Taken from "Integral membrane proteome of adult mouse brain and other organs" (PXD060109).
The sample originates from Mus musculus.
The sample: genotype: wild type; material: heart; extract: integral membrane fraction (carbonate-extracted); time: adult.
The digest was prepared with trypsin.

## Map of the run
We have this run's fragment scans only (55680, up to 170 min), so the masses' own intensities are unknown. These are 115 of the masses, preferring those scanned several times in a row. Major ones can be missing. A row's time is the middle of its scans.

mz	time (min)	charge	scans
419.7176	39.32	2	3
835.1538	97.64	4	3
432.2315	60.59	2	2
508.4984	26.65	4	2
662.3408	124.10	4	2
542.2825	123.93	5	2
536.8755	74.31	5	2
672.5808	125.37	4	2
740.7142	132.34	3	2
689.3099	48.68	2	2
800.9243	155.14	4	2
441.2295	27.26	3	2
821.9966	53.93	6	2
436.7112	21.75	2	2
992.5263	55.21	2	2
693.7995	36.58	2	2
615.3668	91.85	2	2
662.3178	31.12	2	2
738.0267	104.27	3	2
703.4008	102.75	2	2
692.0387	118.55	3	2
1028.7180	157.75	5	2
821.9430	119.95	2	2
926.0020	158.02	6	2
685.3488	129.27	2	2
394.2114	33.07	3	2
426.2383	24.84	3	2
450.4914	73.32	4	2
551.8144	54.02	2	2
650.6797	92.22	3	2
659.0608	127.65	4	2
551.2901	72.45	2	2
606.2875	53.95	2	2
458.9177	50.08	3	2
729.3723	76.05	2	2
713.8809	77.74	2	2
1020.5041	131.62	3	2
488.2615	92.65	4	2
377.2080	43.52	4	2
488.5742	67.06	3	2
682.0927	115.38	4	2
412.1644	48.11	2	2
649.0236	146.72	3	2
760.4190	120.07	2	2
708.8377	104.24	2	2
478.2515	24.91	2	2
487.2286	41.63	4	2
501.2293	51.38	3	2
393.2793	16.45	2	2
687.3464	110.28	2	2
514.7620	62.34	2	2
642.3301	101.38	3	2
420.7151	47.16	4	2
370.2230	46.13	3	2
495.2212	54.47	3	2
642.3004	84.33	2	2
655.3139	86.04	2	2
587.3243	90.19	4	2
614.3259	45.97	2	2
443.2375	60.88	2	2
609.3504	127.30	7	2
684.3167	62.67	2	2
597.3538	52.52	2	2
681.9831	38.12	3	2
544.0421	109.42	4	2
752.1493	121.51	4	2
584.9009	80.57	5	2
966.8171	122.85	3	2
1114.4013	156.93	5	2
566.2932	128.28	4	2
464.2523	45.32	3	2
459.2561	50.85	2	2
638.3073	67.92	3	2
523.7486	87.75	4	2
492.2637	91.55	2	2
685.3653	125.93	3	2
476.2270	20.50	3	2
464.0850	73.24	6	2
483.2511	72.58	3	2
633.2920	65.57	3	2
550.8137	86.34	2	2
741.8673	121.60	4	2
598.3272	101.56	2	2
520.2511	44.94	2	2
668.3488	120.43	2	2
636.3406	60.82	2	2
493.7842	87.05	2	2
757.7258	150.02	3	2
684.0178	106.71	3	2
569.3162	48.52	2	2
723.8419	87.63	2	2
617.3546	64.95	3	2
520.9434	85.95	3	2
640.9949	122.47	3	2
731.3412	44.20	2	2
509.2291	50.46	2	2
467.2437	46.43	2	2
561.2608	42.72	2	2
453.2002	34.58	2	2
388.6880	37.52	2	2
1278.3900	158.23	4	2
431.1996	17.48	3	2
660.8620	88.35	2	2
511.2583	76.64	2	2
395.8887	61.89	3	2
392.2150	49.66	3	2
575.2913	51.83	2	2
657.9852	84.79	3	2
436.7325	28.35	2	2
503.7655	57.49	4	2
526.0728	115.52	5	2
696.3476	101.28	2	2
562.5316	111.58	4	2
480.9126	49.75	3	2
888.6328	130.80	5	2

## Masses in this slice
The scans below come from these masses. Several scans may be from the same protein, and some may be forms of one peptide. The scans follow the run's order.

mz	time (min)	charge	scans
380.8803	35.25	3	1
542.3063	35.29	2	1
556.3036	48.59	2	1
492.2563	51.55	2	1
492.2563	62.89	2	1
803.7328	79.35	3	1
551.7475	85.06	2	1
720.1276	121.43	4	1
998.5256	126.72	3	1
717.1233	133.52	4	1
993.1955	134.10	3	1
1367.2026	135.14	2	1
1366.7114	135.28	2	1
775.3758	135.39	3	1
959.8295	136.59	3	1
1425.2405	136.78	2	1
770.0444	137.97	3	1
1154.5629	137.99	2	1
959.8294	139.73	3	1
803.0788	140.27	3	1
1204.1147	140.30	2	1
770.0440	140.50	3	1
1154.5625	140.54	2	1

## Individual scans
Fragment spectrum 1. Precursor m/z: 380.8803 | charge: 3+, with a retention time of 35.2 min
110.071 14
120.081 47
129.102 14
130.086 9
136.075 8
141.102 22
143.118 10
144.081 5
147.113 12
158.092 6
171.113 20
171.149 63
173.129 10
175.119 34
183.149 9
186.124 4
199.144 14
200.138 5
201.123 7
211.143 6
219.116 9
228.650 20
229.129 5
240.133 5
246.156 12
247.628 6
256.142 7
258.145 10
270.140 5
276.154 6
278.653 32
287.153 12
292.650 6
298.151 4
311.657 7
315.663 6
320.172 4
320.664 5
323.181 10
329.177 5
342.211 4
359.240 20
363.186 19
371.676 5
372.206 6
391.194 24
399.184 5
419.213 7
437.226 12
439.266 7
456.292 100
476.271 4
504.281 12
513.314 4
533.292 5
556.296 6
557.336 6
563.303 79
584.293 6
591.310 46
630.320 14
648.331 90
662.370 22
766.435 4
Explained peaks: 175.119 = y1 +R, 246.156 = y2 +A, 359.240 = y3 +L, 456.292 = y4 +P, 228.650 = y4++, 557.336 = y5 +T, 323.181 = b2 +KH[+57.0215], 437.226 = b3 +N, 219.116 = b3++, 584.293 = b4 +F, 292.650 = b4++, 158.092 = y1-NH3, 229.129 = y2-NH3, 342.211 = y3-NH3, 439.266 = y4-NH3, 419.213 = b3-H2O, 556.296 = a4, 110.071 = imm H, 120.081 = imm F
Rank 1: KH[+57.0215]NFTPLAR
Probability: 0.60
Competing matches: K[+57.0215]HNFTPLAR (confidence 0.30)
Protein: 3-ketoacyl-CoA thiolase, mitochondrial (Acaa2, Q8BWT1)

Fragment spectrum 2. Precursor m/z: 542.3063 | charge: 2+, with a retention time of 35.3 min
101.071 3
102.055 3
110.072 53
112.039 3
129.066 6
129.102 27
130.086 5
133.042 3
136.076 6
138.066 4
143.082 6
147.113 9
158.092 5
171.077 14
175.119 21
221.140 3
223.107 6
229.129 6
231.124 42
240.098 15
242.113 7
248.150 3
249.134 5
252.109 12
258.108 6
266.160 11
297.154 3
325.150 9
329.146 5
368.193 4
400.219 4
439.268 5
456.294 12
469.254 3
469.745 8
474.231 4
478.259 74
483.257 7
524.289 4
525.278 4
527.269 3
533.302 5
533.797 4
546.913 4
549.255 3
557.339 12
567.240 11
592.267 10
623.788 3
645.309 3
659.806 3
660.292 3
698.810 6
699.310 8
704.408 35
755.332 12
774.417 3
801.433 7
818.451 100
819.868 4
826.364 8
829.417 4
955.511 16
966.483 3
Explained peaks: 175.119 = y1 +R, 456.294 = y4 +PLA, 557.339 = y5 +T, 704.408 = y6 +F, 818.451 = y7 +N, 955.511 = y8 +H, 478.259 = y8++, 266.160 = b2 +KH, 527.269 = b4 +NF, 158.092 = y1-NH3, 229.129 = y2-NH3, 439.268 = y4-NH3, 469.254 = y8-H2O++, 469.745 = y8-NH3++, 248.150 = b2-H2O, 249.134 = b2-NH3, 533.302 = precursor-H2O++, 533.797 = precursor-NH3++, 252.109 = internal HN, 110.072 = imm H
Rank 1: KHNFTPLAR
Probability: 0.99
Protein: 3-ketoacyl-CoA thiolase, mitochondrial (Acaa2, Q8BWT1)

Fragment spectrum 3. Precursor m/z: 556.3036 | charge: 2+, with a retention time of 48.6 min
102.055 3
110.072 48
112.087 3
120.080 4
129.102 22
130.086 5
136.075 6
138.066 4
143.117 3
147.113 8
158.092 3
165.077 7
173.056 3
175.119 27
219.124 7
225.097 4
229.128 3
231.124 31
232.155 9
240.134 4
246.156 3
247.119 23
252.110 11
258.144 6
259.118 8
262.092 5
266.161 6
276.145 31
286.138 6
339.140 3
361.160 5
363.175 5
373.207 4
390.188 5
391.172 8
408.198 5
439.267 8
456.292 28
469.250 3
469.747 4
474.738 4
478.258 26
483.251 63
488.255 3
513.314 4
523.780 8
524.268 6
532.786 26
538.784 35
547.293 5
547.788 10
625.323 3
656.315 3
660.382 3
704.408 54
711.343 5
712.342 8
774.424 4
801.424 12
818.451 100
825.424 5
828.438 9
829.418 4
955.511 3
Explained peaks: 175.119 = y1 +R, 246.156 = y2 +A, 456.292 = y4 +PL, 704.408 = y6 +FT, 818.451 = y7 +N, 955.511 = y8 +H, 478.258 = y8++, 408.198 = b3 +[+27.9949]-KHN, 656.315 = b5 +FT, 469.250 = b8++ +PLA, 158.092 = y1-NH3, 229.128 = y2-NH3, 439.267 = y4-NH3, 801.424 = y7-NH3, 469.747 = y8-NH3++, 276.145 = b2-H2O, 390.188 = b3-H2O, 391.172 = b3-NH3, 129.102 = a1, 266.161 = a2, 547.293 = precursor-H2O++, 547.788 = precursor-NH3++, 252.110 = internal HN, 110.072 = imm H, 112.087 = imm R-NH3, 120.080 = imm F
Rank 1: [+27.9949]-KHNFTPLAR
Probability: 0.50
Competing matches: K[+27.9949]HNFTPLAR (confidence 0.40)
Protein: 3-ketoacyl-CoA thiolase, mitochondrial (Acaa2, Q8BWT1)

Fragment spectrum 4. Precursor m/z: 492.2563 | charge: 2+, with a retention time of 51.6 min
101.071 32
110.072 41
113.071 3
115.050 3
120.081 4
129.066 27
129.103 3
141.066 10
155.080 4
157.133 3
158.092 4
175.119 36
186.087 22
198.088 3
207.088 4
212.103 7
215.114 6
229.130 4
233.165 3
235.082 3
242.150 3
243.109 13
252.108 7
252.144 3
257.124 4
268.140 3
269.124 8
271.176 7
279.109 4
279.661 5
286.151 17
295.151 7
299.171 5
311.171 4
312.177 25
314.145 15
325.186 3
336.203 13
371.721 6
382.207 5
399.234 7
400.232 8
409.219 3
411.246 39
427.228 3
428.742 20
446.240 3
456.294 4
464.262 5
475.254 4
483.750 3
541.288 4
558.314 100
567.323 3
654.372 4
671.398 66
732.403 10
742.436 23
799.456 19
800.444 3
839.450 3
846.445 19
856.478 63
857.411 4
Explained peaks: 175.119 = y1 +R, 456.294 = y4 +PLA, 732.403 = y6 +FT[+27.9949], 846.445 = y7 +N, 252.108 = b2 +HN, 158.092 = y1-NH3, 229.130 = y2-NH3, 567.323 = y5-H2O, 235.082 = b2-NH3, 110.072 = imm H, 120.081 = imm F
Rank 1: HNFT[+27.9949]PLAR
Probability: 0.65
Protein: 3-ketoacyl-CoA thiolase, mitochondrial (Acaa2, Q8BWT1), if the peptide is right

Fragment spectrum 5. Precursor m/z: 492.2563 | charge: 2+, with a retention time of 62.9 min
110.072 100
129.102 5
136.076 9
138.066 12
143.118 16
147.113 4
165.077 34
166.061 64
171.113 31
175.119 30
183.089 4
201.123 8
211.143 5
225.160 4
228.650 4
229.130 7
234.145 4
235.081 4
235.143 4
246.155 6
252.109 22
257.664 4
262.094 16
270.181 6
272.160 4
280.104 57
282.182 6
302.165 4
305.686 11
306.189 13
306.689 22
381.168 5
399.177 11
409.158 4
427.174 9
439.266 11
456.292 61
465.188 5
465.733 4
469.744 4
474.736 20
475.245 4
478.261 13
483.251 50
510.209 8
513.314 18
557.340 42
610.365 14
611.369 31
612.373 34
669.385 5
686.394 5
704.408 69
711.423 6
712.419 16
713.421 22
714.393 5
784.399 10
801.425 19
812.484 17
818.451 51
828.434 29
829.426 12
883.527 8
Compared with scan 2, this peptide measures about 100.10 Da lighter. The peaks in common include scan 2's y1, y4, y5, y6 and y7. Moved by the same mass: scan 2's b2 to 166.061 (b1 here), b4 to 427.174 (b3 here).
Explained peaks: 175.119 = y1 +R, 246.155 = y2 +A, 456.292 = y4 +PL, 228.650 = y4++, 557.340 = y5 +T, 704.408 = y6 +F, 818.451 = y7 +N, 166.061 = b1 +[+27.9949]-H, 280.104 = b2 +N, 427.174 = b3 +F, 229.130 = y2-NH3, 439.266 = y4-NH3, 686.394 = y6-H2O, 801.425 = y7-NH3, 262.094 = b2-H2O, 409.158 = b3-H2O, 510.209 = b4-H2O, 138.066 = a1, 252.109 = a2, 399.177 = a3, 483.251 = precursor-H2O++, 211.143 = internal PL, 282.182 = internal PLA, 110.072 = imm H
Rank 1: [+27.9949]-HNFTPLAR
Probability: 0.90
Protein: 3-ketoacyl-CoA thiolase, mitochondrial (Acaa2, Q8BWT1)

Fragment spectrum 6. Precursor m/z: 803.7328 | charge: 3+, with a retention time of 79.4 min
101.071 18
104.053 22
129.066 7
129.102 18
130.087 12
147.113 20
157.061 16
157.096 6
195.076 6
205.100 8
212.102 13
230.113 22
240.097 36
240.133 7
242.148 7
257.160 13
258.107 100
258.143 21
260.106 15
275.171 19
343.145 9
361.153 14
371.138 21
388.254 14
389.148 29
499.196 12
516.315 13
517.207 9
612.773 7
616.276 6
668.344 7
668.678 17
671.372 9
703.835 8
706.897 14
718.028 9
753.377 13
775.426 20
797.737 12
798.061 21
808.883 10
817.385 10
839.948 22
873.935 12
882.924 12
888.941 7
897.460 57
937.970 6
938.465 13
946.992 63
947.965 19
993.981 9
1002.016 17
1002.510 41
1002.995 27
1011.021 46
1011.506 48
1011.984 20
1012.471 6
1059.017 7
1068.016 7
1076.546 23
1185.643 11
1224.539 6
Explained peaks: 147.113 = y1 +K, 275.171 = y2 +Q, 388.254 = y3 +L, 516.315 = y4 +Q, 1185.643 = y10, 671.372 = y11++ +R, 706.897 = y12++ +A, 775.426 = y13++ +H, 839.948 = y14++ +E, 897.460 = y15++ +D, 946.992 = y16++ +V, 1011.021 = y17++ +Q, 1076.546 = y18++ +M, 718.028 = y18+++, 157.061 = b1 +[+27.9949]-Q, 258.107 = b2 +T, 389.148 = b3 +M, 517.207 = b4 +Q, 616.276 = b5 +V, 1224.539 = b10, 612.773 = b10++, 882.924 = b15++, 1068.016 = b18++ +EQL, 129.102 = y1-H2O, 130.087 = y1-NH3, 257.160 = y2-H2O, 258.143 = y2-NH3, 888.941 = y15-NH3++, 1002.016 = y17-H2O++, 1002.510 = y17-NH3++, 240.097 = b2-H2O, 371.138 = b3-H2O, 499.196 = b4-H2O, 1059.017 = b18-H2O++, 129.066 = a1, 230.113 = a2, 361.153 = a3, 797.737 = precursor-H2O+++, 798.061 = precursor-NH3+++, 242.148 = internal QL, 260.106 = internal MQ, 101.071 = imm Q, 104.053 = imm M
Rank 1: [+27.9949]-QTMQVDEHARPQTTLEQLQK
Probability: 0.85
Protein: 3-ketoacyl-CoA thiolase, mitochondrial (Acaa2, Q8BWT1)

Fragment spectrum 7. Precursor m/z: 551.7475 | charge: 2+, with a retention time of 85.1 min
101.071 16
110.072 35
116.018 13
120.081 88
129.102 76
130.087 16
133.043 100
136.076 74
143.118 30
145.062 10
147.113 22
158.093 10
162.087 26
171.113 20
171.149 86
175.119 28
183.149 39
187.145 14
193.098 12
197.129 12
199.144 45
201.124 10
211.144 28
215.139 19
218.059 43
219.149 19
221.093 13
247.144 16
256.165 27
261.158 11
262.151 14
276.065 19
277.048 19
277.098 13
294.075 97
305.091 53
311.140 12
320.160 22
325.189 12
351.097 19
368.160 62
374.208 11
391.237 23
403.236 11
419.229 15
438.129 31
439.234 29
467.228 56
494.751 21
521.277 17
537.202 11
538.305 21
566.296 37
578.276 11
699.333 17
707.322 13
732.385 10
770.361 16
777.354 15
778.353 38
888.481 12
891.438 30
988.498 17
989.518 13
Explained peaks: 294.075 = y2 +C[+57.0215]D, 351.097 = y3 +G, 438.129 = y4 +S, 537.202 = y5 +V, 199.144 = b2 +VV, 256.165 = b3 +G, 419.229 = b4 +Y, 566.296 = b5 +F, 276.065 = y2-H2O, 171.149 = a2, 391.237 = a4, 538.305 = a5, 305.091 = internal SGC[+57.0215], 320.160 = internal VGY, 368.160 = internal GYF, 467.228 = internal VGYF, 120.081 = imm F, 133.043 = imm C(cam), 136.076 = imm Y
Rank 1: VVGYFVSGC[+57.0215]D
Probability: 0.99
Protein: 3-ketoacyl-CoA thiolase, mitochondrial (Acaa2, Q8BWT1)

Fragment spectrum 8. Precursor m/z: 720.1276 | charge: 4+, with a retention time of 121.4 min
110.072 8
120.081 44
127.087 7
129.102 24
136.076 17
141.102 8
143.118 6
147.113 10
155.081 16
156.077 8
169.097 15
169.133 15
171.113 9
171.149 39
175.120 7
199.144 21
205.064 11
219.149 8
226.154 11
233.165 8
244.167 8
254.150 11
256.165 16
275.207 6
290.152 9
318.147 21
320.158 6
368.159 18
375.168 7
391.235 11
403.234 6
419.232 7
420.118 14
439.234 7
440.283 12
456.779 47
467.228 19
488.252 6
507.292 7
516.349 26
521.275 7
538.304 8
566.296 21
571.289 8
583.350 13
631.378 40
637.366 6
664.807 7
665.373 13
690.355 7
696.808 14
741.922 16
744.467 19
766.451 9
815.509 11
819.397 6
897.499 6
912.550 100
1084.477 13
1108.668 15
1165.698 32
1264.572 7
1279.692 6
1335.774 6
Against scan 7, this peptide measures about 1775.00 Da heavier. The peaks in common include scan 7's b2, b3, b4 and b5.
Explained peaks: 147.113 = y1 +K, 275.207 = y2 +K, 516.349 = y5 +GAL, 631.378 = y6 +N[+0.9840], 744.467 = y7 +I, 912.550 = y9 +PA, 456.779 = y9++, 1108.668 = y11 +PV, 1165.698 = y12 +G, 583.350 = y12++, 741.922 = y15++ +M[+15.9949]GI, 690.355 = y20+++, 199.144 = b2 +VV, 256.165 = b3 +G, 419.232 = b4 +Y, 566.296 = b5 +F, 665.373 = b6 +V, 1084.477 = b10, 129.102 = y1-H2O, 1264.572 = b12-H2O, 171.149 = a2, 391.235 = a4, 538.304 = a5, 637.366 = a6, 127.087 = internal GP-CO, 141.102 = internal PA-CO, 143.118 = internal GI-CO, 155.081 = internal GP, 169.097 = internal PA, 171.113 = internal GI, 205.064 = internal M[+15.9949]G, 254.150 = internal GPV, 318.147 = internal IM[+15.9949]G, 320.158 = internal VGY, 368.159 = internal GYF, 375.168 = internal M[+15.9949]GIG, 420.118 = internal SGC[+57.0215]D, 467.228 = internal VGYF, 120.081 = imm F, 136.076 = imm Y
Rank 1: VVGYFVSGC[+57.0215]DPTIM[+15.9949]GIGPVPAIN[+0.9840]GALKK
Probability: 0.98
Protein: 3-ketoacyl-CoA thiolase, mitochondrial (Acaa2, Q8BWT1)

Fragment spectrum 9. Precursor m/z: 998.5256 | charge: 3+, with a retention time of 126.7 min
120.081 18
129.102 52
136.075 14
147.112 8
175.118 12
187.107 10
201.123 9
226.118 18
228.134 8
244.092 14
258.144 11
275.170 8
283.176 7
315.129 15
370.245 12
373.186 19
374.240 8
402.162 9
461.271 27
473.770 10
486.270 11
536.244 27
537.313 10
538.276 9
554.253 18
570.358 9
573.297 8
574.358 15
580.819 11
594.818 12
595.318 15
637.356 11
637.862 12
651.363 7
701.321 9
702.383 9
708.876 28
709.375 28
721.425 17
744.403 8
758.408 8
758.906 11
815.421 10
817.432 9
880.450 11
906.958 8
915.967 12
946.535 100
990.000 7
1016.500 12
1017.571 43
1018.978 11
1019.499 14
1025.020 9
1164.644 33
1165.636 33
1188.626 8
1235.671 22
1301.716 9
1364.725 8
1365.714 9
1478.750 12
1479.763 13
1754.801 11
Explained peaks: 147.112 = y1 +K, 275.170 = y2 +Q, 374.240 = y3 +V, 461.271 = y4 +S, 574.358 = y5 +L, 721.425 = y6 +F, 946.535 = y8 +PQ, 473.770 = y8++, 1017.571 = y9 +A, 1164.644 = y10 +F, 1235.671 = y11 +A, 1364.725 = y12 +E, 1478.750 = y13 +N, 370.245 = b4, 570.358 = b6 +SL, 538.276 = b10++, 1188.626 = b11 +L, 594.818 = b11++, 1301.716 = b12 +I, 651.363 = b12++, 708.876 = b13++ +D, 758.408 = b14++ +V, 815.421 = b15++ +N, 129.102 = y1-H2O, 258.144 = y2-NH3, 120.081 = b3-H2O++, 906.958 = b17-NH3++, 187.107 = internal SV, 201.123 = internal LS, 226.118 = internal PQ, 228.134 = internal VQ, 244.092 = internal NE, 315.129 = internal NEA, 373.186 = internal PQF, 486.270 = internal PQFL, 595.318 = b11++ M+1, 709.375 = b13++ M+1, 758.906 = b14++ M+1, 1479.763 = y13 M+1
Rank 1: KAGLSLKDM[+15.9949]DLIDVNEAFAPQFLSVQK
Probability: 0.99
Protein: 3-ketoacyl-CoA thiolase, mitochondrial (Acaa2, Q8BWT1)

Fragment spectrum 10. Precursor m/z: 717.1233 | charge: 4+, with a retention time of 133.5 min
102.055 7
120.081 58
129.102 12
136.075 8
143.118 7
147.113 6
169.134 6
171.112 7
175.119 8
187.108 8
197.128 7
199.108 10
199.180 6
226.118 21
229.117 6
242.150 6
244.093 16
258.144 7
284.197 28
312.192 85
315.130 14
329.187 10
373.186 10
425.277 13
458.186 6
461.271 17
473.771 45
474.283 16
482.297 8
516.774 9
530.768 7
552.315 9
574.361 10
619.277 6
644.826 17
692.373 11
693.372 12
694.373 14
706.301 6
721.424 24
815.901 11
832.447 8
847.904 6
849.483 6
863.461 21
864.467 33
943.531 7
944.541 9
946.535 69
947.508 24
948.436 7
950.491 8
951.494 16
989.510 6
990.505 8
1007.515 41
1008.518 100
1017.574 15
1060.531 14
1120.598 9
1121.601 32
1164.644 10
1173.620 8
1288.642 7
Compared with scan 9, this peptide measures about 128.09 Da lighter. The peaks in common include that scan's y1, y4, y5, y6, y8, y8++, y9 and y10. Moved by the same mass, divided by the ion's charge: scan 9's b4 to 242.150 (b3 here), b11 to 1060.531 (b10 here), b11++ to 530.768 (b10++ here), b12 to 1173.620 (b11 here), b13++ to 644.826 (b12++ here).
Explained peaks: 147.113 = y1 +K, 461.271 = y4 +SVQ, 574.361 = y5 +L, 721.424 = y6 +F, 849.483 = y7 +Q, 946.535 = y8 +P, 473.771 = y8++, 1017.574 = y9 +A, 1164.644 = y10 +F, 242.150 = b3 +AGL, 1060.531 = b10, 530.768 = b10++, 1173.620 = b11 +I, 1288.642 = b12 +D, 644.826 = b12++, 815.901 = b15++ +VNE, 129.102 = y1-H2O, 258.144 = y2-NH3, 1008.518 = y18-H2O++, 143.118 = internal GL-CO, 171.112 = internal GL, 187.108 = internal SV, 226.118 = internal PQ, 229.117 = internal DL, 244.093 = internal NE, 315.130 = internal NEA, 373.186 = internal PQF, 458.186 = internal DVNE, 102.055 = imm E, 120.081 = imm F
Rank 1: AGLSLKDM[+15.9949]DLIDVNEAFAPQFLSVQK
Probability: 0.99
Protein: 3-ketoacyl-CoA thiolase, mitochondrial (Acaa2, Q8BWT1)

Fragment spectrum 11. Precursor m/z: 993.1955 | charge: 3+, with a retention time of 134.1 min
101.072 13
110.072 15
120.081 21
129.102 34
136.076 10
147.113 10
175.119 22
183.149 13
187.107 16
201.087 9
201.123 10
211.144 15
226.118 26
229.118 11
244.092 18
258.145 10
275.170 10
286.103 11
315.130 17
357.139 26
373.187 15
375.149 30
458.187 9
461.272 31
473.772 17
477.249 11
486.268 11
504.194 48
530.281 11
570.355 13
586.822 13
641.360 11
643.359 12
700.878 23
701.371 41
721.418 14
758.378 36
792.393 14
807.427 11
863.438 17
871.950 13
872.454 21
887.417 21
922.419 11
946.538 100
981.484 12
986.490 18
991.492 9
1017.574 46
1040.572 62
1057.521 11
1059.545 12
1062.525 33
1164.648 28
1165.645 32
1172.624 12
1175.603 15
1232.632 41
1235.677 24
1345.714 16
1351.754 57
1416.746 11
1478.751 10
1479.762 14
Against scan 9, this peptide measures about 15.99 Da lighter. Shared peaks include that scan's y4, y6, y8, y8++, y9, y10, y11 and y13. Moved by the same mass, divided by the ion's charge: that scan's b10++ to 530.281, b11 to 1172.624, b11++ to 586.822, b12++ to 643.359, b13++ to 700.878.
Explained peaks: 147.113 = y1 +K, 275.170 = y2 +Q, 461.272 = y4 +SV, 721.418 = y6 +FL, 946.538 = y8 +PQ, 473.772 = y8++, 1017.574 = y9 +A, 1164.648 = y10 +F, 1235.677 = y11 +A, 1478.751 = y13 +NE, 570.355 = b6, 1059.545 = b10, 530.281 = b10++, 1172.624 = b11 +L, 586.822 = b11++, 643.359 = b12++ +I, 700.878 = b13++ +D, 807.427 = b15++ +VN, 871.950 = b16++ +E, 129.102 = y1-H2O, 258.145 = y2-NH3, 1416.746 = y26-NH3++, 863.438 = b16-NH3++, 315.130 = internal NEA, 373.187 = internal PQF, 458.187 = internal DVNE, 486.268 = internal PQFL, 101.072 = imm Q, 120.081 = imm F, 872.454 = b16++ M+1, 1165.645 = y10 M+1, 1479.762 = y13 M+1
Rank 1: KAGLSLKDMDLIDVNEAFAPQFLSVQK
Probability: 0.99
Protein: 3-ketoacyl-CoA thiolase, mitochondrial (Acaa2, Q8BWT1)

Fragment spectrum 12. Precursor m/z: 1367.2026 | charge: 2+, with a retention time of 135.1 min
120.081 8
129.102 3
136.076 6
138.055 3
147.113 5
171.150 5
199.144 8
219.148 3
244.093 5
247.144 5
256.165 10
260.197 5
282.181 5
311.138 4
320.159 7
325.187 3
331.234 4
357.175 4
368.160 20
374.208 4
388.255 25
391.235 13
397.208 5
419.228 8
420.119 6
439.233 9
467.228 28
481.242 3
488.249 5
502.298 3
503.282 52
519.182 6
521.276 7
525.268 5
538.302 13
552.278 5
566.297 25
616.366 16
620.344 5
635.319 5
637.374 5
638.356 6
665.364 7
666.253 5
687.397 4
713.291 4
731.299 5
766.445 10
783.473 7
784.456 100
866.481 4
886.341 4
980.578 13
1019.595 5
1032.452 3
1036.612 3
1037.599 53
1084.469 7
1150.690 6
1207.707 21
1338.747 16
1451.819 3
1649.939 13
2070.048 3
Compared with scan 8, this peptide measures about 144.09 Da lighter. Shared peaks include scan 8's b2, b3, b4, b5, b6, b10 and y1.
Explained peaks: 147.113 = y1 +K, 260.197 = y2 +L, 331.234 = y3 +A, 388.255 = y4 +G, 503.282 = y5 +N[+0.9840], 616.366 = y6 +I, 687.397 = y7 +A, 784.456 = y8 +P, 980.578 = y10 +PV, 1037.599 = y11 +G, 1150.690 = y12 +I, 1207.707 = y13 +G, 1338.747 = y14 +M, 1451.819 = y15 +I, 1649.939 = y17 +PT, 199.144 = b2 +VV, 256.165 = b3 +G, 419.228 = b4 +Y, 566.297 = b5 +F, 665.364 = b6 +V, 1084.469 = b10, 129.102 = y1-H2O, 171.150 = a2, 391.235 = a4, 538.302 = a5, 637.374 = a6, 219.148 = internal FV-CO, 244.093 = internal N[+0.9840]GA, 247.144 = internal FV, 282.181 = internal PAI, 311.138 = internal YF, 320.159 = internal VGY, 325.187 = internal GIGP, 357.175 = internal AIN[+0.9840]G, 368.160 = internal GYF, 397.208 = internal PAIN[+0.9840], 420.119 = internal SGC[+57.0215]D, 467.228 = internal VGYF, 525.268 = internal PAIN[+0.9840]GA, 120.081 = imm F, 136.076 = imm Y
Rank 1: VVGYFVSGC[+57.0215]DPTIMGIGPVPAIN[+0.9840]GALK
Probability: 0.99
Protein: 3-ketoacyl-CoA thiolase, mitochondrial (Acaa2, Q8BWT1)

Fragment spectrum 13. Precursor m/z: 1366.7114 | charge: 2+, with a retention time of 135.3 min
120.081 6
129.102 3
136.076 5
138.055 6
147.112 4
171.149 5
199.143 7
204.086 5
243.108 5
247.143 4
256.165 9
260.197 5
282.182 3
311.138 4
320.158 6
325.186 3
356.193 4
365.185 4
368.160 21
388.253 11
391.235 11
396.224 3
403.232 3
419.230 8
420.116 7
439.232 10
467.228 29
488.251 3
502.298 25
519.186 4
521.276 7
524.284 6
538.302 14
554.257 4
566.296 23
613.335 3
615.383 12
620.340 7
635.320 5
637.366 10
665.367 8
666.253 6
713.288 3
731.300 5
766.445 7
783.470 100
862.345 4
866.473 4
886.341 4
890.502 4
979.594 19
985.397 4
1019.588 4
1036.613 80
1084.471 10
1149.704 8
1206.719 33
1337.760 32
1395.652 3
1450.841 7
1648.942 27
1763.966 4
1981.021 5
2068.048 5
Against scan 12, the neutral mass is about 0.98 Da lighter. Recurring here: that scan's b3, b4, b5, b6, b10, y1, y2 and y4. Moved by the same mass: that scan's y5 to 502.298, y6 to 615.383, y8 to 783.470, y10 to 979.594, y11 to 1036.613.
Explained peaks: 147.112 = y1 +K, 260.197 = y2 +L, 388.253 = y4 +GA, 502.298 = y5 +N, 615.383 = y6 +I, 783.470 = y8 +PA, 979.594 = y10 +PV, 1036.613 = y11 +G, 1149.704 = y12 +I, 1206.719 = y13 +G, 1337.760 = y14 +M, 1450.841 = y15 +I, 1648.942 = y17 +PT, 1763.966 = y18 +D, 1981.021 = y20 +GC[+57.0215], 2068.048 = y21 +S, 199.143 = b2 +VV, 256.165 = b3 +G, 419.230 = b4 +Y, 566.296 = b5 +F, 665.367 = b6 +V, 1084.471 = b10, 1395.652 = b13 +PTI, 129.102 = y1-H2O, 766.445 = y8-NH3, 1019.588 = y11-NH3, 171.149 = a2, 391.235 = a4, 538.302 = a5, 637.366 = a6, 243.108 = internal NGA, 247.143 = internal FV, 282.182 = internal PAI, 311.138 = internal YF, 320.158 = internal VGY, 325.186 = internal GIGP, 356.193 = internal AING, 368.160 = internal GYF, 396.224 = internal PAIN, 420.116 = internal SGC[+57.0215]D, 467.228 = internal VGYF, 524.284 = internal PAINGA, 613.335 = internal PTIMGI, 120.081 = imm F, 136.076 = imm Y
Rank 1: VVGYFVSGC[+57.0215]DPTIMGIGPVPAINGALK
Probability: 0.99
Protein: 3-ketoacyl-CoA thiolase, mitochondrial (Acaa2, Q8BWT1)

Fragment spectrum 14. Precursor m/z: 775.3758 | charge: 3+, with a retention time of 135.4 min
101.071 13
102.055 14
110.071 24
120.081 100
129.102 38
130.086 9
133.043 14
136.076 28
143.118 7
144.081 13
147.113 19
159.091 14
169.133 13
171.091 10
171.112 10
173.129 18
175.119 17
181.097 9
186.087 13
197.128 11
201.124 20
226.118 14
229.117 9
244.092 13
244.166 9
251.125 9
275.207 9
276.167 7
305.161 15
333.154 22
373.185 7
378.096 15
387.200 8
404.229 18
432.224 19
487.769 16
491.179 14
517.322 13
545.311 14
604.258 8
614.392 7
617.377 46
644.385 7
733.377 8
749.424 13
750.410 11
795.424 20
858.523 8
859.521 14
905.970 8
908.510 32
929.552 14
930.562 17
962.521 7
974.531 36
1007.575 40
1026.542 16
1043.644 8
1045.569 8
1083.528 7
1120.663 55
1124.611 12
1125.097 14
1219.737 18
Explained peaks: 147.113 = y1 +K, 749.424 = y6, 974.531 = y8 +PQ, 487.769 = y8++, 1045.569 = y9 +A, 378.096 = b3 +DM[+15.9949]D, 491.179 = b4 +L, 604.258 = b5 +I, 129.102 = y1-H2O, 130.086 = y1-NH3, 373.185 = internal PQF, 387.200 = internal AFAP, 101.071 = imm Q, 102.055 = imm E, 120.081 = imm F
Rank 1: DM[+15.9949]DLIDVNEAFAPQFLS[+27.9949]VQK
Probability: 0.35
Protein: 3-ketoacyl-CoA thiolase, mitochondrial (Acaa2, Q8BWT1), if the peptide is right

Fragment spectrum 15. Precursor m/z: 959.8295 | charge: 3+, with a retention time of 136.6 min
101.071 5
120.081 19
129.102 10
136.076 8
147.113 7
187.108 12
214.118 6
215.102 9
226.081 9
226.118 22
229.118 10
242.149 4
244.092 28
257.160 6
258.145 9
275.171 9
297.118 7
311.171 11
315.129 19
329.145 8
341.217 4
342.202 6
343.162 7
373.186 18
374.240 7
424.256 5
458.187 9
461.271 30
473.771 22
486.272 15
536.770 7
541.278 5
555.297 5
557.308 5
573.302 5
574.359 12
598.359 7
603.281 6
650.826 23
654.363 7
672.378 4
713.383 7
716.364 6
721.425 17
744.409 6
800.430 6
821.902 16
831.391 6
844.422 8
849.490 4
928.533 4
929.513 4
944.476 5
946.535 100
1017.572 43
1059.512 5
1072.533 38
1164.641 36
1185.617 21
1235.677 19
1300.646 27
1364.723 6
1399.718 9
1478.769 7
Compared with scan 10, the neutral mass is about 12.00 Da heavier. Shared peaks include that scan's y4, y5, y6, y7, y8, y8++, y9 and y10. Moved by the same mass, divided by the ion's charge: that scan's b10 to 1072.533, b10++ to 536.770, b11 to 1185.617, b12 to 1300.646, b12++ to 650.826.
Explained peaks: 147.113 = y1 +K, 275.171 = y2 +Q, 374.240 = y3 +V, 461.271 = y4 +S, 574.359 = y5 +L, 721.425 = y6 +F, 849.490 = y7 +Q, 946.535 = y8 +P, 473.771 = y8++, 1017.572 = y9 +A, 1164.641 = y10 +F, 1235.677 = y11 +A, 1364.723 = y12 +E, 1478.769 = y13 +N, 242.149 = b3 +AGL, 598.359 = b6 +SLK[+27.9949], 713.383 = b7 +D, 844.422 = b8 +M, 1072.533 = b10 +DL, 536.770 = b10++, 1185.617 = b11 +I, 1300.646 = b12 +D, 650.826 = b12++, 1399.718 = b13 +V, 821.902 = b15++ +NE, 129.102 = y1-H2O, 257.160 = y2-H2O, 258.145 = y2-NH3, 928.533 = y8-H2O, 929.513 = y8-NH3, 311.171 = b4-H2O, 424.256 = b5-H2O, 101.071 = a2, 187.108 = internal SV, 214.118 = internal VN, 215.102 = internal DV, 226.081 = internal NE-H2O, 226.118 = internal PQ, 229.118 = internal DL, 244.092 = internal NE, 297.118 = internal NEA-H2O, 315.129 = internal NEA, 329.145 = internal DVN, 342.202 = internal DLI, 343.162 = internal VNE, 373.186 = internal PQF, 458.187 = internal DVNE, 486.272 = internal PQFL, 573.302 = internal PQFLS, 120.081 = imm F
Rank 1: AGLSLK[+27.9949]DMDLIDVNEAFAPQFLSVQK
Probability: 0.55
Competing matches: AGLS[+27.9949]LKDMDLIDVNEAFAPQFLSVQK (confidence 0.15)
Protein: 3-ketoacyl-CoA thiolase, mitochondrial (Acaa2, Q8BWT1), if the peptide is right

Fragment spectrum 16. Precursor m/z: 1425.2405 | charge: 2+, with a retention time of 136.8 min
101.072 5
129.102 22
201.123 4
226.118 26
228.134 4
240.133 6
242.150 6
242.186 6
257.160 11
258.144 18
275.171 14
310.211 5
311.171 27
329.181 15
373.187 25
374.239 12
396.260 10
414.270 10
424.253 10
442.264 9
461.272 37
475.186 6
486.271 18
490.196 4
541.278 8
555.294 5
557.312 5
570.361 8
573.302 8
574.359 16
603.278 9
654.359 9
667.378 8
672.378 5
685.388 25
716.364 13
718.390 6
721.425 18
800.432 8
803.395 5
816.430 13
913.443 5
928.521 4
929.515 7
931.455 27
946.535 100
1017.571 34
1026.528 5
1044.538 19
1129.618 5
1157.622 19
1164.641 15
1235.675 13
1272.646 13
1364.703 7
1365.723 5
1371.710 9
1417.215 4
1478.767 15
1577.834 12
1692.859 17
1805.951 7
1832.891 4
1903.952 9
Compared with scan 10, the neutral mass is about 16.00 Da lighter. The peaks in common include scan 10's b3, y4, y5, y6, y8, y9 and y10. Moved by the same mass: scan 10's b10 to 1044.538, b11 to 1157.622, b12 to 1272.646.
Explained peaks: 275.171 = y2 +QK, 374.239 = y3 +V, 461.272 = y4 +S, 574.359 = y5 +L, 721.425 = y6 +F, 946.535 = y8 +PQ, 1017.571 = y9 +A, 1164.641 = y10 +F, 1235.675 = y11 +A, 1478.767 = y13 +NE, 1577.834 = y14 +V, 1692.859 = y15 +D, 1805.951 = y16 +I, 242.150 = b3 +AGL, 329.181 = b4 +S, 442.264 = b5 +L, 570.361 = b6 +K, 685.388 = b7 +D, 816.430 = b8 +M, 931.455 = b9 +D, 1044.538 = b10 +L, 1157.622 = b11 +I, 1272.646 = b12 +D, 1371.710 = b13 +V, 1903.952 = b18, 129.102 = y1-H2O, 257.160 = y2-H2O, 258.144 = y2-NH3, 928.521 = y8-H2O, 929.515 = y8-NH3, 311.171 = b4-H2O, 424.253 = b5-H2O, 667.378 = b7-H2O, 913.443 = b9-H2O, 1026.528 = b10-H2O, 101.072 = a2, 414.270 = a5, 201.123 = internal LS, 226.118 = internal PQ, 228.134 = internal VQ, 242.186 = internal LK, 373.187 = internal PQF, 475.186 = internal DMDL, 486.271 = internal PQFL, 490.196 = internal KDMD, 573.302 = internal PQFLS
Rank 1: AGLSLKDMDLIDVNEAFAPQFLSVQK
Probability: 0.99
Protein: 3-ketoacyl-CoA thiolase, mitochondrial (Acaa2, Q8BWT1)

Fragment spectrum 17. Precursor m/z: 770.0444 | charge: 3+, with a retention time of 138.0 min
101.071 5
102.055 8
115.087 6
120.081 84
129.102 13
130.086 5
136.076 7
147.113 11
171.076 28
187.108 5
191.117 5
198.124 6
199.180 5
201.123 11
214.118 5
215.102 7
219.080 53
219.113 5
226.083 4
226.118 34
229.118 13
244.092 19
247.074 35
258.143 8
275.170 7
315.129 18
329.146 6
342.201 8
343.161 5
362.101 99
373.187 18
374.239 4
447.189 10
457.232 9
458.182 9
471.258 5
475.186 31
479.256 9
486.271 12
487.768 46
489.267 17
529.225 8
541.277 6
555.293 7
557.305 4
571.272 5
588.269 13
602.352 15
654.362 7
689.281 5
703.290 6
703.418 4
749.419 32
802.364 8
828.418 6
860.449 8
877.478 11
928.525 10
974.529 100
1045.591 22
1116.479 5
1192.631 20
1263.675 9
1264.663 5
Against scan 9, this peptide measures about 685.44 Da lighter. Recurring here: that scan's y1, y2 and y3.
Explained peaks: 147.113 = y1 +K, 275.170 = y2 +Q, 374.239 = y3 +V, 489.267 = y4 +S[+27.9949], 602.352 = y5 +L, 749.419 = y6 +F, 877.478 = y7 +Q, 974.529 = y8 +P, 487.768 = y8++, 1192.631 = y10 +FA, 1263.675 = y11 +A, 247.074 = b2 +DM, 362.101 = b3 +D, 475.186 = b4 +L, 588.269 = b5 +I, 703.290 = b6 +D, 802.364 = b7 +V, 1116.479 = b10 +NEA, 129.102 = y1-H2O, 130.086 = y1-NH3, 258.143 = y2-NH3, 471.258 = y4-H2O, 860.449 = y7-NH3, 479.256 = y8-NH3++, 219.080 = a2, 447.189 = a4, 187.108 = internal DV-CO, 191.117 = internal AF-CO, 198.124 = internal PQ-CO, 201.123 = internal DL-CO, 214.118 = internal VN, 215.102 = internal DV, 219.113 = internal AF, 226.083 = internal NE-H2O, 226.118 = internal PQ, 229.118 = internal DL, 244.092 = internal NE, 315.129 = internal NEA, 329.146 = internal DVN, 342.201 = internal DLI, 343.161 = internal VNE, 373.187 = internal PQF, 457.232 = internal DLID, 486.271 = internal PQFL, 101.071 = imm Q, 102.055 = imm E, 120.081 = imm F
Rank 1: DMDLIDVNEAFAPQFLS[+27.9949]VQK
Probability: 0.90
Protein: 3-ketoacyl-CoA thiolase, mitochondrial (Acaa2, Q8BWT1)

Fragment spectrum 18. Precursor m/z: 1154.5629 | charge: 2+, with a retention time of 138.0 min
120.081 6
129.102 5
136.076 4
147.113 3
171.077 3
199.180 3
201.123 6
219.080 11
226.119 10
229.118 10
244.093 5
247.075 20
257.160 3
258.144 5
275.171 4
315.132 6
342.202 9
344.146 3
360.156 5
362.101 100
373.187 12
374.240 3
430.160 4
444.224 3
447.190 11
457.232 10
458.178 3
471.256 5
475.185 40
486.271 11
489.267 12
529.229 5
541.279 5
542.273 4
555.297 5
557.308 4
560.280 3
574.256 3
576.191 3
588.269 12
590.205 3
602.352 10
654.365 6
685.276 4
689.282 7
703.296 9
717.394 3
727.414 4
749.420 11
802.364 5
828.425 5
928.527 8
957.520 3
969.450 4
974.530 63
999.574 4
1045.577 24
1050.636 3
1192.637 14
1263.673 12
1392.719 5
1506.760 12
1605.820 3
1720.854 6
The same neutral mass as scan 17, in a different charge state and at about the same time. The peaks in common include scan 17's y2, y3, y4, y5, y6, y8, y10 and y11.
Explained peaks: 147.113 = y1 +K, 275.171 = y2 +Q, 374.240 = y3 +V, 489.267 = y4 +S[+27.9949], 602.352 = y5 +L, 749.420 = y6 +F, 974.530 = y8 +PQ, 1045.577 = y9 +A, 1192.637 = y10 +F, 1263.673 = y11 +A, 1392.719 = y12 +E, 1506.760 = y13 +N, 1605.820 = y14 +V, 1720.854 = y15 +D, 247.075 = b2 +DM, 362.101 = b3 +D, 475.185 = b4 +L, 588.269 = b5 +I, 703.296 = b6 +D, 802.364 = b7 +V, 129.102 = y1-H2O, 257.160 = y2-H2O, 258.144 = y2-NH3, 471.256 = y4-H2O, 219.080 = a2, 447.190 = a4, 201.123 = internal DL-CO, 226.119 = internal PQ, 229.118 = internal DL, 244.093 = internal NE, 315.132 = internal NEA, 342.202 = internal DLI, 360.156 = internal MDL, 373.187 = internal PQF, 444.224 = internal FAPQ, 457.232 = internal DLID, 486.271 = internal PQFL, 120.081 = imm F
Rank 1: DMDLIDVNEAFAPQFLS[+27.9949]VQK
Probability: 0.90
Protein: 3-ketoacyl-CoA thiolase, mitochondrial (Acaa2, Q8BWT1)

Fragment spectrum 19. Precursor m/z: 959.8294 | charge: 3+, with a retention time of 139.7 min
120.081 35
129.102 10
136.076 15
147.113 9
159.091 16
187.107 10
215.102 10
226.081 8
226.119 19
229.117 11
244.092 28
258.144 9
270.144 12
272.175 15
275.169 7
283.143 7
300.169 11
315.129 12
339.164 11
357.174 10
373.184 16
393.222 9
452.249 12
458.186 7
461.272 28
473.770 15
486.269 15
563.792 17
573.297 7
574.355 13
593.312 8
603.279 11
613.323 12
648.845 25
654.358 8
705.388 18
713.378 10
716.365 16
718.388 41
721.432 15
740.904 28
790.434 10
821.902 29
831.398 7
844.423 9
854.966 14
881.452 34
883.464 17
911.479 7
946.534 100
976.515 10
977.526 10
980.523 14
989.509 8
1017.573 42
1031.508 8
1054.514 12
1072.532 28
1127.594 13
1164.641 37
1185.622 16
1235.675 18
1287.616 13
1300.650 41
Against scan 16, the neutral mass is about 28.00 Da heavier. Recurring here: that scan's y2, y4, y5, y6, y8, y9, y10 and y11. Shifted by that mass: scan 16's b3 to 270.144, b4 to 357.174, b7 to 713.378, b8 to 844.423, b10 to 1072.532.
Explained peaks: 147.113 = y1 +K, 275.169 = y2 +Q, 461.272 = y4 +SV, 574.355 = y5 +L, 721.432 = y6 +F, 946.534 = y8 +PQ, 473.770 = y8++, 1017.573 = y9 +A, 1164.641 = y10 +F, 1235.675 = y11 +A, 270.144 = b3 +[+27.9949]-AGL, 357.174 = b4 +S, 713.378 = b7 +LKD, 844.423 = b8 +M, 1072.532 = b10 +DL, 1185.622 = b11 +I, 593.312 = b11++, 1300.650 = b12 +D, 821.902 = b15++ +VNE, 129.102 = y1-H2O, 258.144 = y2-NH3, 339.164 = b4-H2O, 452.249 = b5-H2O, 1054.514 = b10-H2O, 187.107 = internal SV, 215.102 = internal DV, 226.081 = internal NE-H2O, 226.119 = internal PQ, 229.117 = internal DL, 244.092 = internal NE, 315.129 = internal NEA, 373.184 = internal PQF, 458.186 = internal DVNE, 486.269 = internal PQFL, 120.081 = imm F
Rank 1: [+27.9949]-AGLSLKDMDLIDVNEAFAPQFLSVQK
Probability: 0.65
Competing matches: AGLS[+27.9949]LKDMDLIDVNEAFAPQFLSVQK (confidence 0.10)
Protein: 3-ketoacyl-CoA thiolase, mitochondrial (Acaa2, Q8BWT1), if the peptide is right

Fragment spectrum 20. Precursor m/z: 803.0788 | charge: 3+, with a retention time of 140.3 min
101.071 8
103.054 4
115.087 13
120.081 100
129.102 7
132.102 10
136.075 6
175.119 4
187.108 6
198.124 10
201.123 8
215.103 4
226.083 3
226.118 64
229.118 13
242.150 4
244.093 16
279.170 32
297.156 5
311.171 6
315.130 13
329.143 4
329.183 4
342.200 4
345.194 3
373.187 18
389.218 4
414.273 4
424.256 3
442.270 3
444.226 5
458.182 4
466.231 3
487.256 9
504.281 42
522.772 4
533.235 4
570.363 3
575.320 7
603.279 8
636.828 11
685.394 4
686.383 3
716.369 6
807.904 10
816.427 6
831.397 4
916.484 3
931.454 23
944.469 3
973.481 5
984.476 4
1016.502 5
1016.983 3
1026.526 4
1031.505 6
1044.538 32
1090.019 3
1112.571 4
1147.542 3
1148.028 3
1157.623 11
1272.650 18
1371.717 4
Against scan 16, this peptide measures about 442.25 Da lighter. Recurring here: that scan's b6, b7, b8, b9, b10, b11, b12 and b13. Shifted by that mass: scan 16's y5 to 132.102 (y1 here), y6 to 279.170 (y2 here), y8 to 504.281 (y4 here), y9 to 575.320 (y5 here).
Explained peaks: 132.102 = y1 +L, 279.170 = y2 +F, 504.281 = y4 +PQ, 575.320 = y5 +A, 242.150 = b3 +AGL, 329.183 = b4 +S, 442.270 = b5 +L, 570.363 = b6 +K, 685.394 = b7 +D, 816.427 = b8 +M, 931.454 = b9 +D, 466.231 = b9++, 1044.538 = b10 +L, 522.772 = b10++, 1157.623 = b11 +I, 1272.650 = b12 +D, 636.828 = b12++, 1371.717 = b13 +V, 807.904 = b15++ +NE, 389.218 = y3-H2O, 487.256 = y4-NH3, 1031.505 = y18-NH3++, 311.171 = b4-H2O, 424.256 = b5-H2O, 1026.526 = b10-H2O, 101.071 = a2, 414.273 = a5, 187.108 = internal DV-CO, 198.124 = internal PQ-CO, 201.123 = internal LS, 215.103 = internal DV, 226.083 = internal NE-H2O, 226.118 = internal PQ, 229.118 = internal DL, 244.093 = internal NE, 297.156 = internal APQ, 315.130 = internal NEA, 329.143 = internal DVN, 342.200 = internal DLI, 373.187 = internal PQF, 444.226 = internal FAPQ, 120.081 = imm F
Rank 1: AGLSLKDMDLIDVNEAFAPQFL
Probability: 0.99
Protein: 3-ketoacyl-CoA thiolase, mitochondrial (Acaa2, Q8BWT1)

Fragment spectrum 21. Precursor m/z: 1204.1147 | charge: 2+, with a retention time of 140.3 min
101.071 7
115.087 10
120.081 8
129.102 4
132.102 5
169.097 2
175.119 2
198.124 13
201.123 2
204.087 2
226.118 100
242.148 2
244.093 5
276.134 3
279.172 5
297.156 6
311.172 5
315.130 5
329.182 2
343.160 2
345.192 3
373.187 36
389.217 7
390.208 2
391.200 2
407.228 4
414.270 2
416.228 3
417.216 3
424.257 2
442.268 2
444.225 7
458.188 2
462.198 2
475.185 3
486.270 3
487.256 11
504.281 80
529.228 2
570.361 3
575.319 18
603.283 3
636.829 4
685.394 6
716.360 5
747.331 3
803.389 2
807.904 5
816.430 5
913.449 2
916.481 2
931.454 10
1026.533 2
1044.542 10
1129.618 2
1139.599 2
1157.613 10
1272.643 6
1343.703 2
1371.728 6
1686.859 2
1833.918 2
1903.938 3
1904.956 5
The same neutral mass as scan 20, in a different charge state and at about the same time. Shared peaks include scan 20's b12, b12++, b13, b15++, y1, y2, y4 and y5.
Explained peaks: 132.102 = y1 +L, 279.172 = y2 +F, 407.228 = y3 +Q, 504.281 = y4 +P, 575.319 = y5 +A, 242.148 = b3 +AGL, 329.182 = b4 +S, 442.268 = b5 +L, 570.361 = b6 +K, 685.394 = b7 +D, 816.430 = b8 +M, 931.454 = b9 +D, 1044.542 = b10 +L, 1157.613 = b11 +I, 1272.643 = b12 +D, 636.829 = b12++, 1371.728 = b13 +V, 807.904 = b15++ +NE, 1903.938 = b18 +AFA, 389.217 = y3-H2O, 390.208 = y3-NH3, 486.270 = y4-H2O, 487.256 = y4-NH3, 311.172 = b4-H2O, 424.257 = b5-H2O, 913.449 = b9-H2O, 1026.533 = b10-H2O, 1139.599 = b11-H2O, 101.071 = a2, 414.270 = a5, 169.097 = internal AP, 198.124 = internal PQ-CO, 201.123 = internal LS, 226.118 = internal PQ, 244.093 = internal NE, 276.134 = internal QF, 297.156 = internal APQ, 315.130 = internal NEA, 343.160 = internal VNE, 373.187 = internal PQF, 444.225 = internal FAPQ, 458.188 = internal DVNE, 462.198 = internal NEAF, 475.185 = internal DMDL, 120.081 = imm F, 1904.956 = b18 M+1
Rank 1: AGLSLKDMDLIDVNEAFAPQFL
Probability: 0.99
Protein: 3-ketoacyl-CoA thiolase, mitochondrial (Acaa2, Q8BWT1)

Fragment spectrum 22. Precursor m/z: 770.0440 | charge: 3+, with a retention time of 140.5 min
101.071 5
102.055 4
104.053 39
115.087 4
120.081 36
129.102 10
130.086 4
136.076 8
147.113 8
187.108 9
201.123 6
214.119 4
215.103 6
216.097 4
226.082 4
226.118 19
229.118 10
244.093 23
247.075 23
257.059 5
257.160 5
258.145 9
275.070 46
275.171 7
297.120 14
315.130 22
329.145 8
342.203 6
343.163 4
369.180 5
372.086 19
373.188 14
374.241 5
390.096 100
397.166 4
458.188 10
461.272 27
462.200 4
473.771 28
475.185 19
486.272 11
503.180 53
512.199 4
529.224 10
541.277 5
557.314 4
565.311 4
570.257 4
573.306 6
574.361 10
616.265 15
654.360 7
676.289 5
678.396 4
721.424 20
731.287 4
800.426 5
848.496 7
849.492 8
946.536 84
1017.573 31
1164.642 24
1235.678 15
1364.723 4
Same neutral mass as scan 18, in a different charge state, but 3 min later. A modification may sit on another residue here, which would move the fragments between the two sites. Recurring here: that scan's y1, y2 and y3.
Explained peaks: 147.113 = y1 +K, 275.171 = y2 +Q, 374.241 = y3 +V, 461.272 = y4 +S, 574.361 = y5 +L, 721.424 = y6 +F, 946.536 = y8 +PQ, 473.771 = y8++, 1017.573 = y9 +A, 1164.642 = y10 +F, 1235.678 = y11 +A, 1364.723 = y12 +E, 275.070 = b2 +[+27.9949]-DM, 390.096 = b3 +D, 503.180 = b4 +L, 616.265 = b5 +I, 731.287 = b6 +D, 129.102 = y1-H2O, 130.086 = y1-NH3, 257.160 = y2-H2O, 258.145 = y2-NH3, 257.059 = b2-H2O, 372.086 = b3-H2O, 247.075 = a2, 475.185 = a4, 187.108 = internal SV, 201.123 = internal LS, 214.119 = internal VN, 215.103 = internal DV, 216.097 = internal NE-CO, 226.082 = internal NE-H2O, 226.118 = internal PQ, 229.118 = internal DL, 244.093 = internal NE, 297.120 = internal NEA-H2O, 315.130 = internal NEA, 329.145 = internal DVN, 342.203 = internal DLI, 343.163 = internal VNE, 373.188 = internal PQF, 458.188 = internal DVNE, 462.200 = internal NEAF, 486.272 = internal PQFL, 573.306 = internal PQFLS, 101.071 = imm Q, 102.055 = imm E, 104.053 = imm M, 120.081 = imm F
Rank 1: [+27.9949]-DMDLIDVNEAFAPQFLSVQK
Probability: 0.85
Protein: 3-ketoacyl-CoA thiolase, mitochondrial (Acaa2, Q8BWT1)

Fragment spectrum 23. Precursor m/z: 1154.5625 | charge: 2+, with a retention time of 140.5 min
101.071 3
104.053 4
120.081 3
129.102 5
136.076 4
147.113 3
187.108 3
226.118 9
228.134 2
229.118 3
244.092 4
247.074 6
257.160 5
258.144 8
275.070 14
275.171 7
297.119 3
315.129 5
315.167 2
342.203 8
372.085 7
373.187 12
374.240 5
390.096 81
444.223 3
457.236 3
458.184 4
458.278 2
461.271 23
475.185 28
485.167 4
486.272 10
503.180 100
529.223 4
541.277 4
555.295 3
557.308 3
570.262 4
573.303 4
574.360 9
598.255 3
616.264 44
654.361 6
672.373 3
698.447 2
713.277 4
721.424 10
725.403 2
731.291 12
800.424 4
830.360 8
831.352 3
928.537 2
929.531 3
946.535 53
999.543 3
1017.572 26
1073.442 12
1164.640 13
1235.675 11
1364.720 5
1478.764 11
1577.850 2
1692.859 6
The same neutral mass as scan 22, in a different charge state and at about the same time. Recurring here: scan 22's y4, y5, y6, y8, y9, y10, y11 and y12.
Explained peaks: 147.113 = y1 +K, 275.171 = y2 +Q, 374.240 = y3 +V, 461.271 = y4 +S, 574.360 = y5 +L, 721.424 = y6 +F, 946.535 = y8 +PQ, 1017.572 = y9 +A, 1164.640 = y10 +F, 1235.675 = y11 +A, 1364.720 = y12 +E, 1478.764 = y13 +N, 1692.859 = y15 +DV, 275.070 = b2 +[+27.9949]-DM, 390.096 = b3 +D, 503.180 = b4 +L, 616.264 = b5 +I, 731.291 = b6 +D, 830.360 = b7 +V, 1073.442 = b9 +NE, 129.102 = y1-H2O, 257.160 = y2-H2O, 258.144 = y2-NH3, 372.085 = b3-H2O, 485.167 = b4-H2O, 598.255 = b5-H2O, 713.277 = b6-H2O, 247.074 = a2, 475.185 = a4, 187.108 = internal SV, 226.118 = internal PQ, 228.134 = internal VQ, 229.118 = internal DL, 244.092 = internal NE, 297.119 = internal NEA-H2O, 315.129 = internal NEA, 315.167 = internal SVQ, 342.203 = internal DLI, 373.187 = internal PQF, 444.223 = internal FAPQ, 458.184 = internal DVNE, 486.272 = internal PQFL, 573.303 = internal PQFLS, 672.373 = internal PQFLSV, 101.071 = imm Q, 104.053 = imm M, 120.081 = imm F
Rank 1: [+27.9949]-DMDLIDVNEAFAPQFLSVQK
Probability: 0.85
Protein: 3-ketoacyl-CoA thiolase, mitochondrial (Acaa2, Q8BWT1)

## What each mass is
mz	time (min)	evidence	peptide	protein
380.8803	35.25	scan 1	KH[+57.0215]NFTPLAR (site uncertain)	Acaa2
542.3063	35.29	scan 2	KHNFTPLAR	Acaa2
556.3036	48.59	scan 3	[+27.9949]-KHNFTPLAR (site uncertain)	Acaa2
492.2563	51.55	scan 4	HNFT[+27.9949]PLAR (uncertain)	Acaa2, if the peptide is right
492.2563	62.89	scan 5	[+27.9949]-HNFTPLAR	Acaa2
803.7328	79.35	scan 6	[+27.9949]-QTMQVDEHARPQTTLEQLQK	Acaa2
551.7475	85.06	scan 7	VVGYFVSGC[+57.0215]D	Acaa2
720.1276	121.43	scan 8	VVGYFVSGC[+57.0215]DPTIM[+15.9949]GIGPVPAIN[+0.9840]GALKK	Acaa2
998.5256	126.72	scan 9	KAGLSLKDM[+15.9949]DLIDVNEAFAPQFLSVQK	Acaa2
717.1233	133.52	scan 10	AGLSLKDM[+15.9949]DLIDVNEAFAPQFLSVQK	Acaa2
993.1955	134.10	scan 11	KAGLSLKDMDLIDVNEAFAPQFLSVQK	Acaa2
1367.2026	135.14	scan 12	VVGYFVSGC[+57.0215]DPTIMGIGPVPAIN[+0.9840]GALK	Acaa2
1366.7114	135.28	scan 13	VVGYFVSGC[+57.0215]DPTIMGIGPVPAINGALK	Acaa2
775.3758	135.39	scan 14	DM[+15.9949]DLIDVNEAFAPQFLS[+27.9949]VQK (only a guess)	Acaa2, if the peptide is right
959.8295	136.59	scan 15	AGLSLK[+27.9949]DMDLIDVNEAFAPQFLSVQK (uncertain)	Acaa2, if the peptide is right
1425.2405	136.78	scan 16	AGLSLKDMDLIDVNEAFAPQFLSVQK	Acaa2
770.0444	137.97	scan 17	DMDLIDVNEAFAPQFLS[+27.9949]VQK	Acaa2
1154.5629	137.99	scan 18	DMDLIDVNEAFAPQFLS[+27.9949]VQK	Acaa2
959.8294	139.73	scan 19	[+27.9949]-AGLSLKDMDLIDVNEAFAPQFLSVQK (uncertain)	Acaa2, if the peptide is right
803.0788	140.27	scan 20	AGLSLKDMDLIDVNEAFAPQFL	Acaa2
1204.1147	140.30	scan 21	AGLSLKDMDLIDVNEAFAPQFL	Acaa2
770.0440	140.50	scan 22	[+27.9949]-DMDLIDVNEAFAPQFLSVQK	Acaa2
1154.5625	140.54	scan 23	[+27.9949]-DMDLIDVNEAFAPQFLSVQK	Acaa2

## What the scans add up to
- Scans 1, 2, 3, 5, 6, 7, 8, 9, 10, 11, 12, 13, 16, 17, 18, 20, 21, 22 and 23: 10 peptides of 3-ketoacyl-CoA thiolase, mitochondrial (Acaa2, Q8BWT1). These scans cover residues 215-234 and 270-332 of its 397 residues. Scans 4, 14, 15 and 19 may belong here too.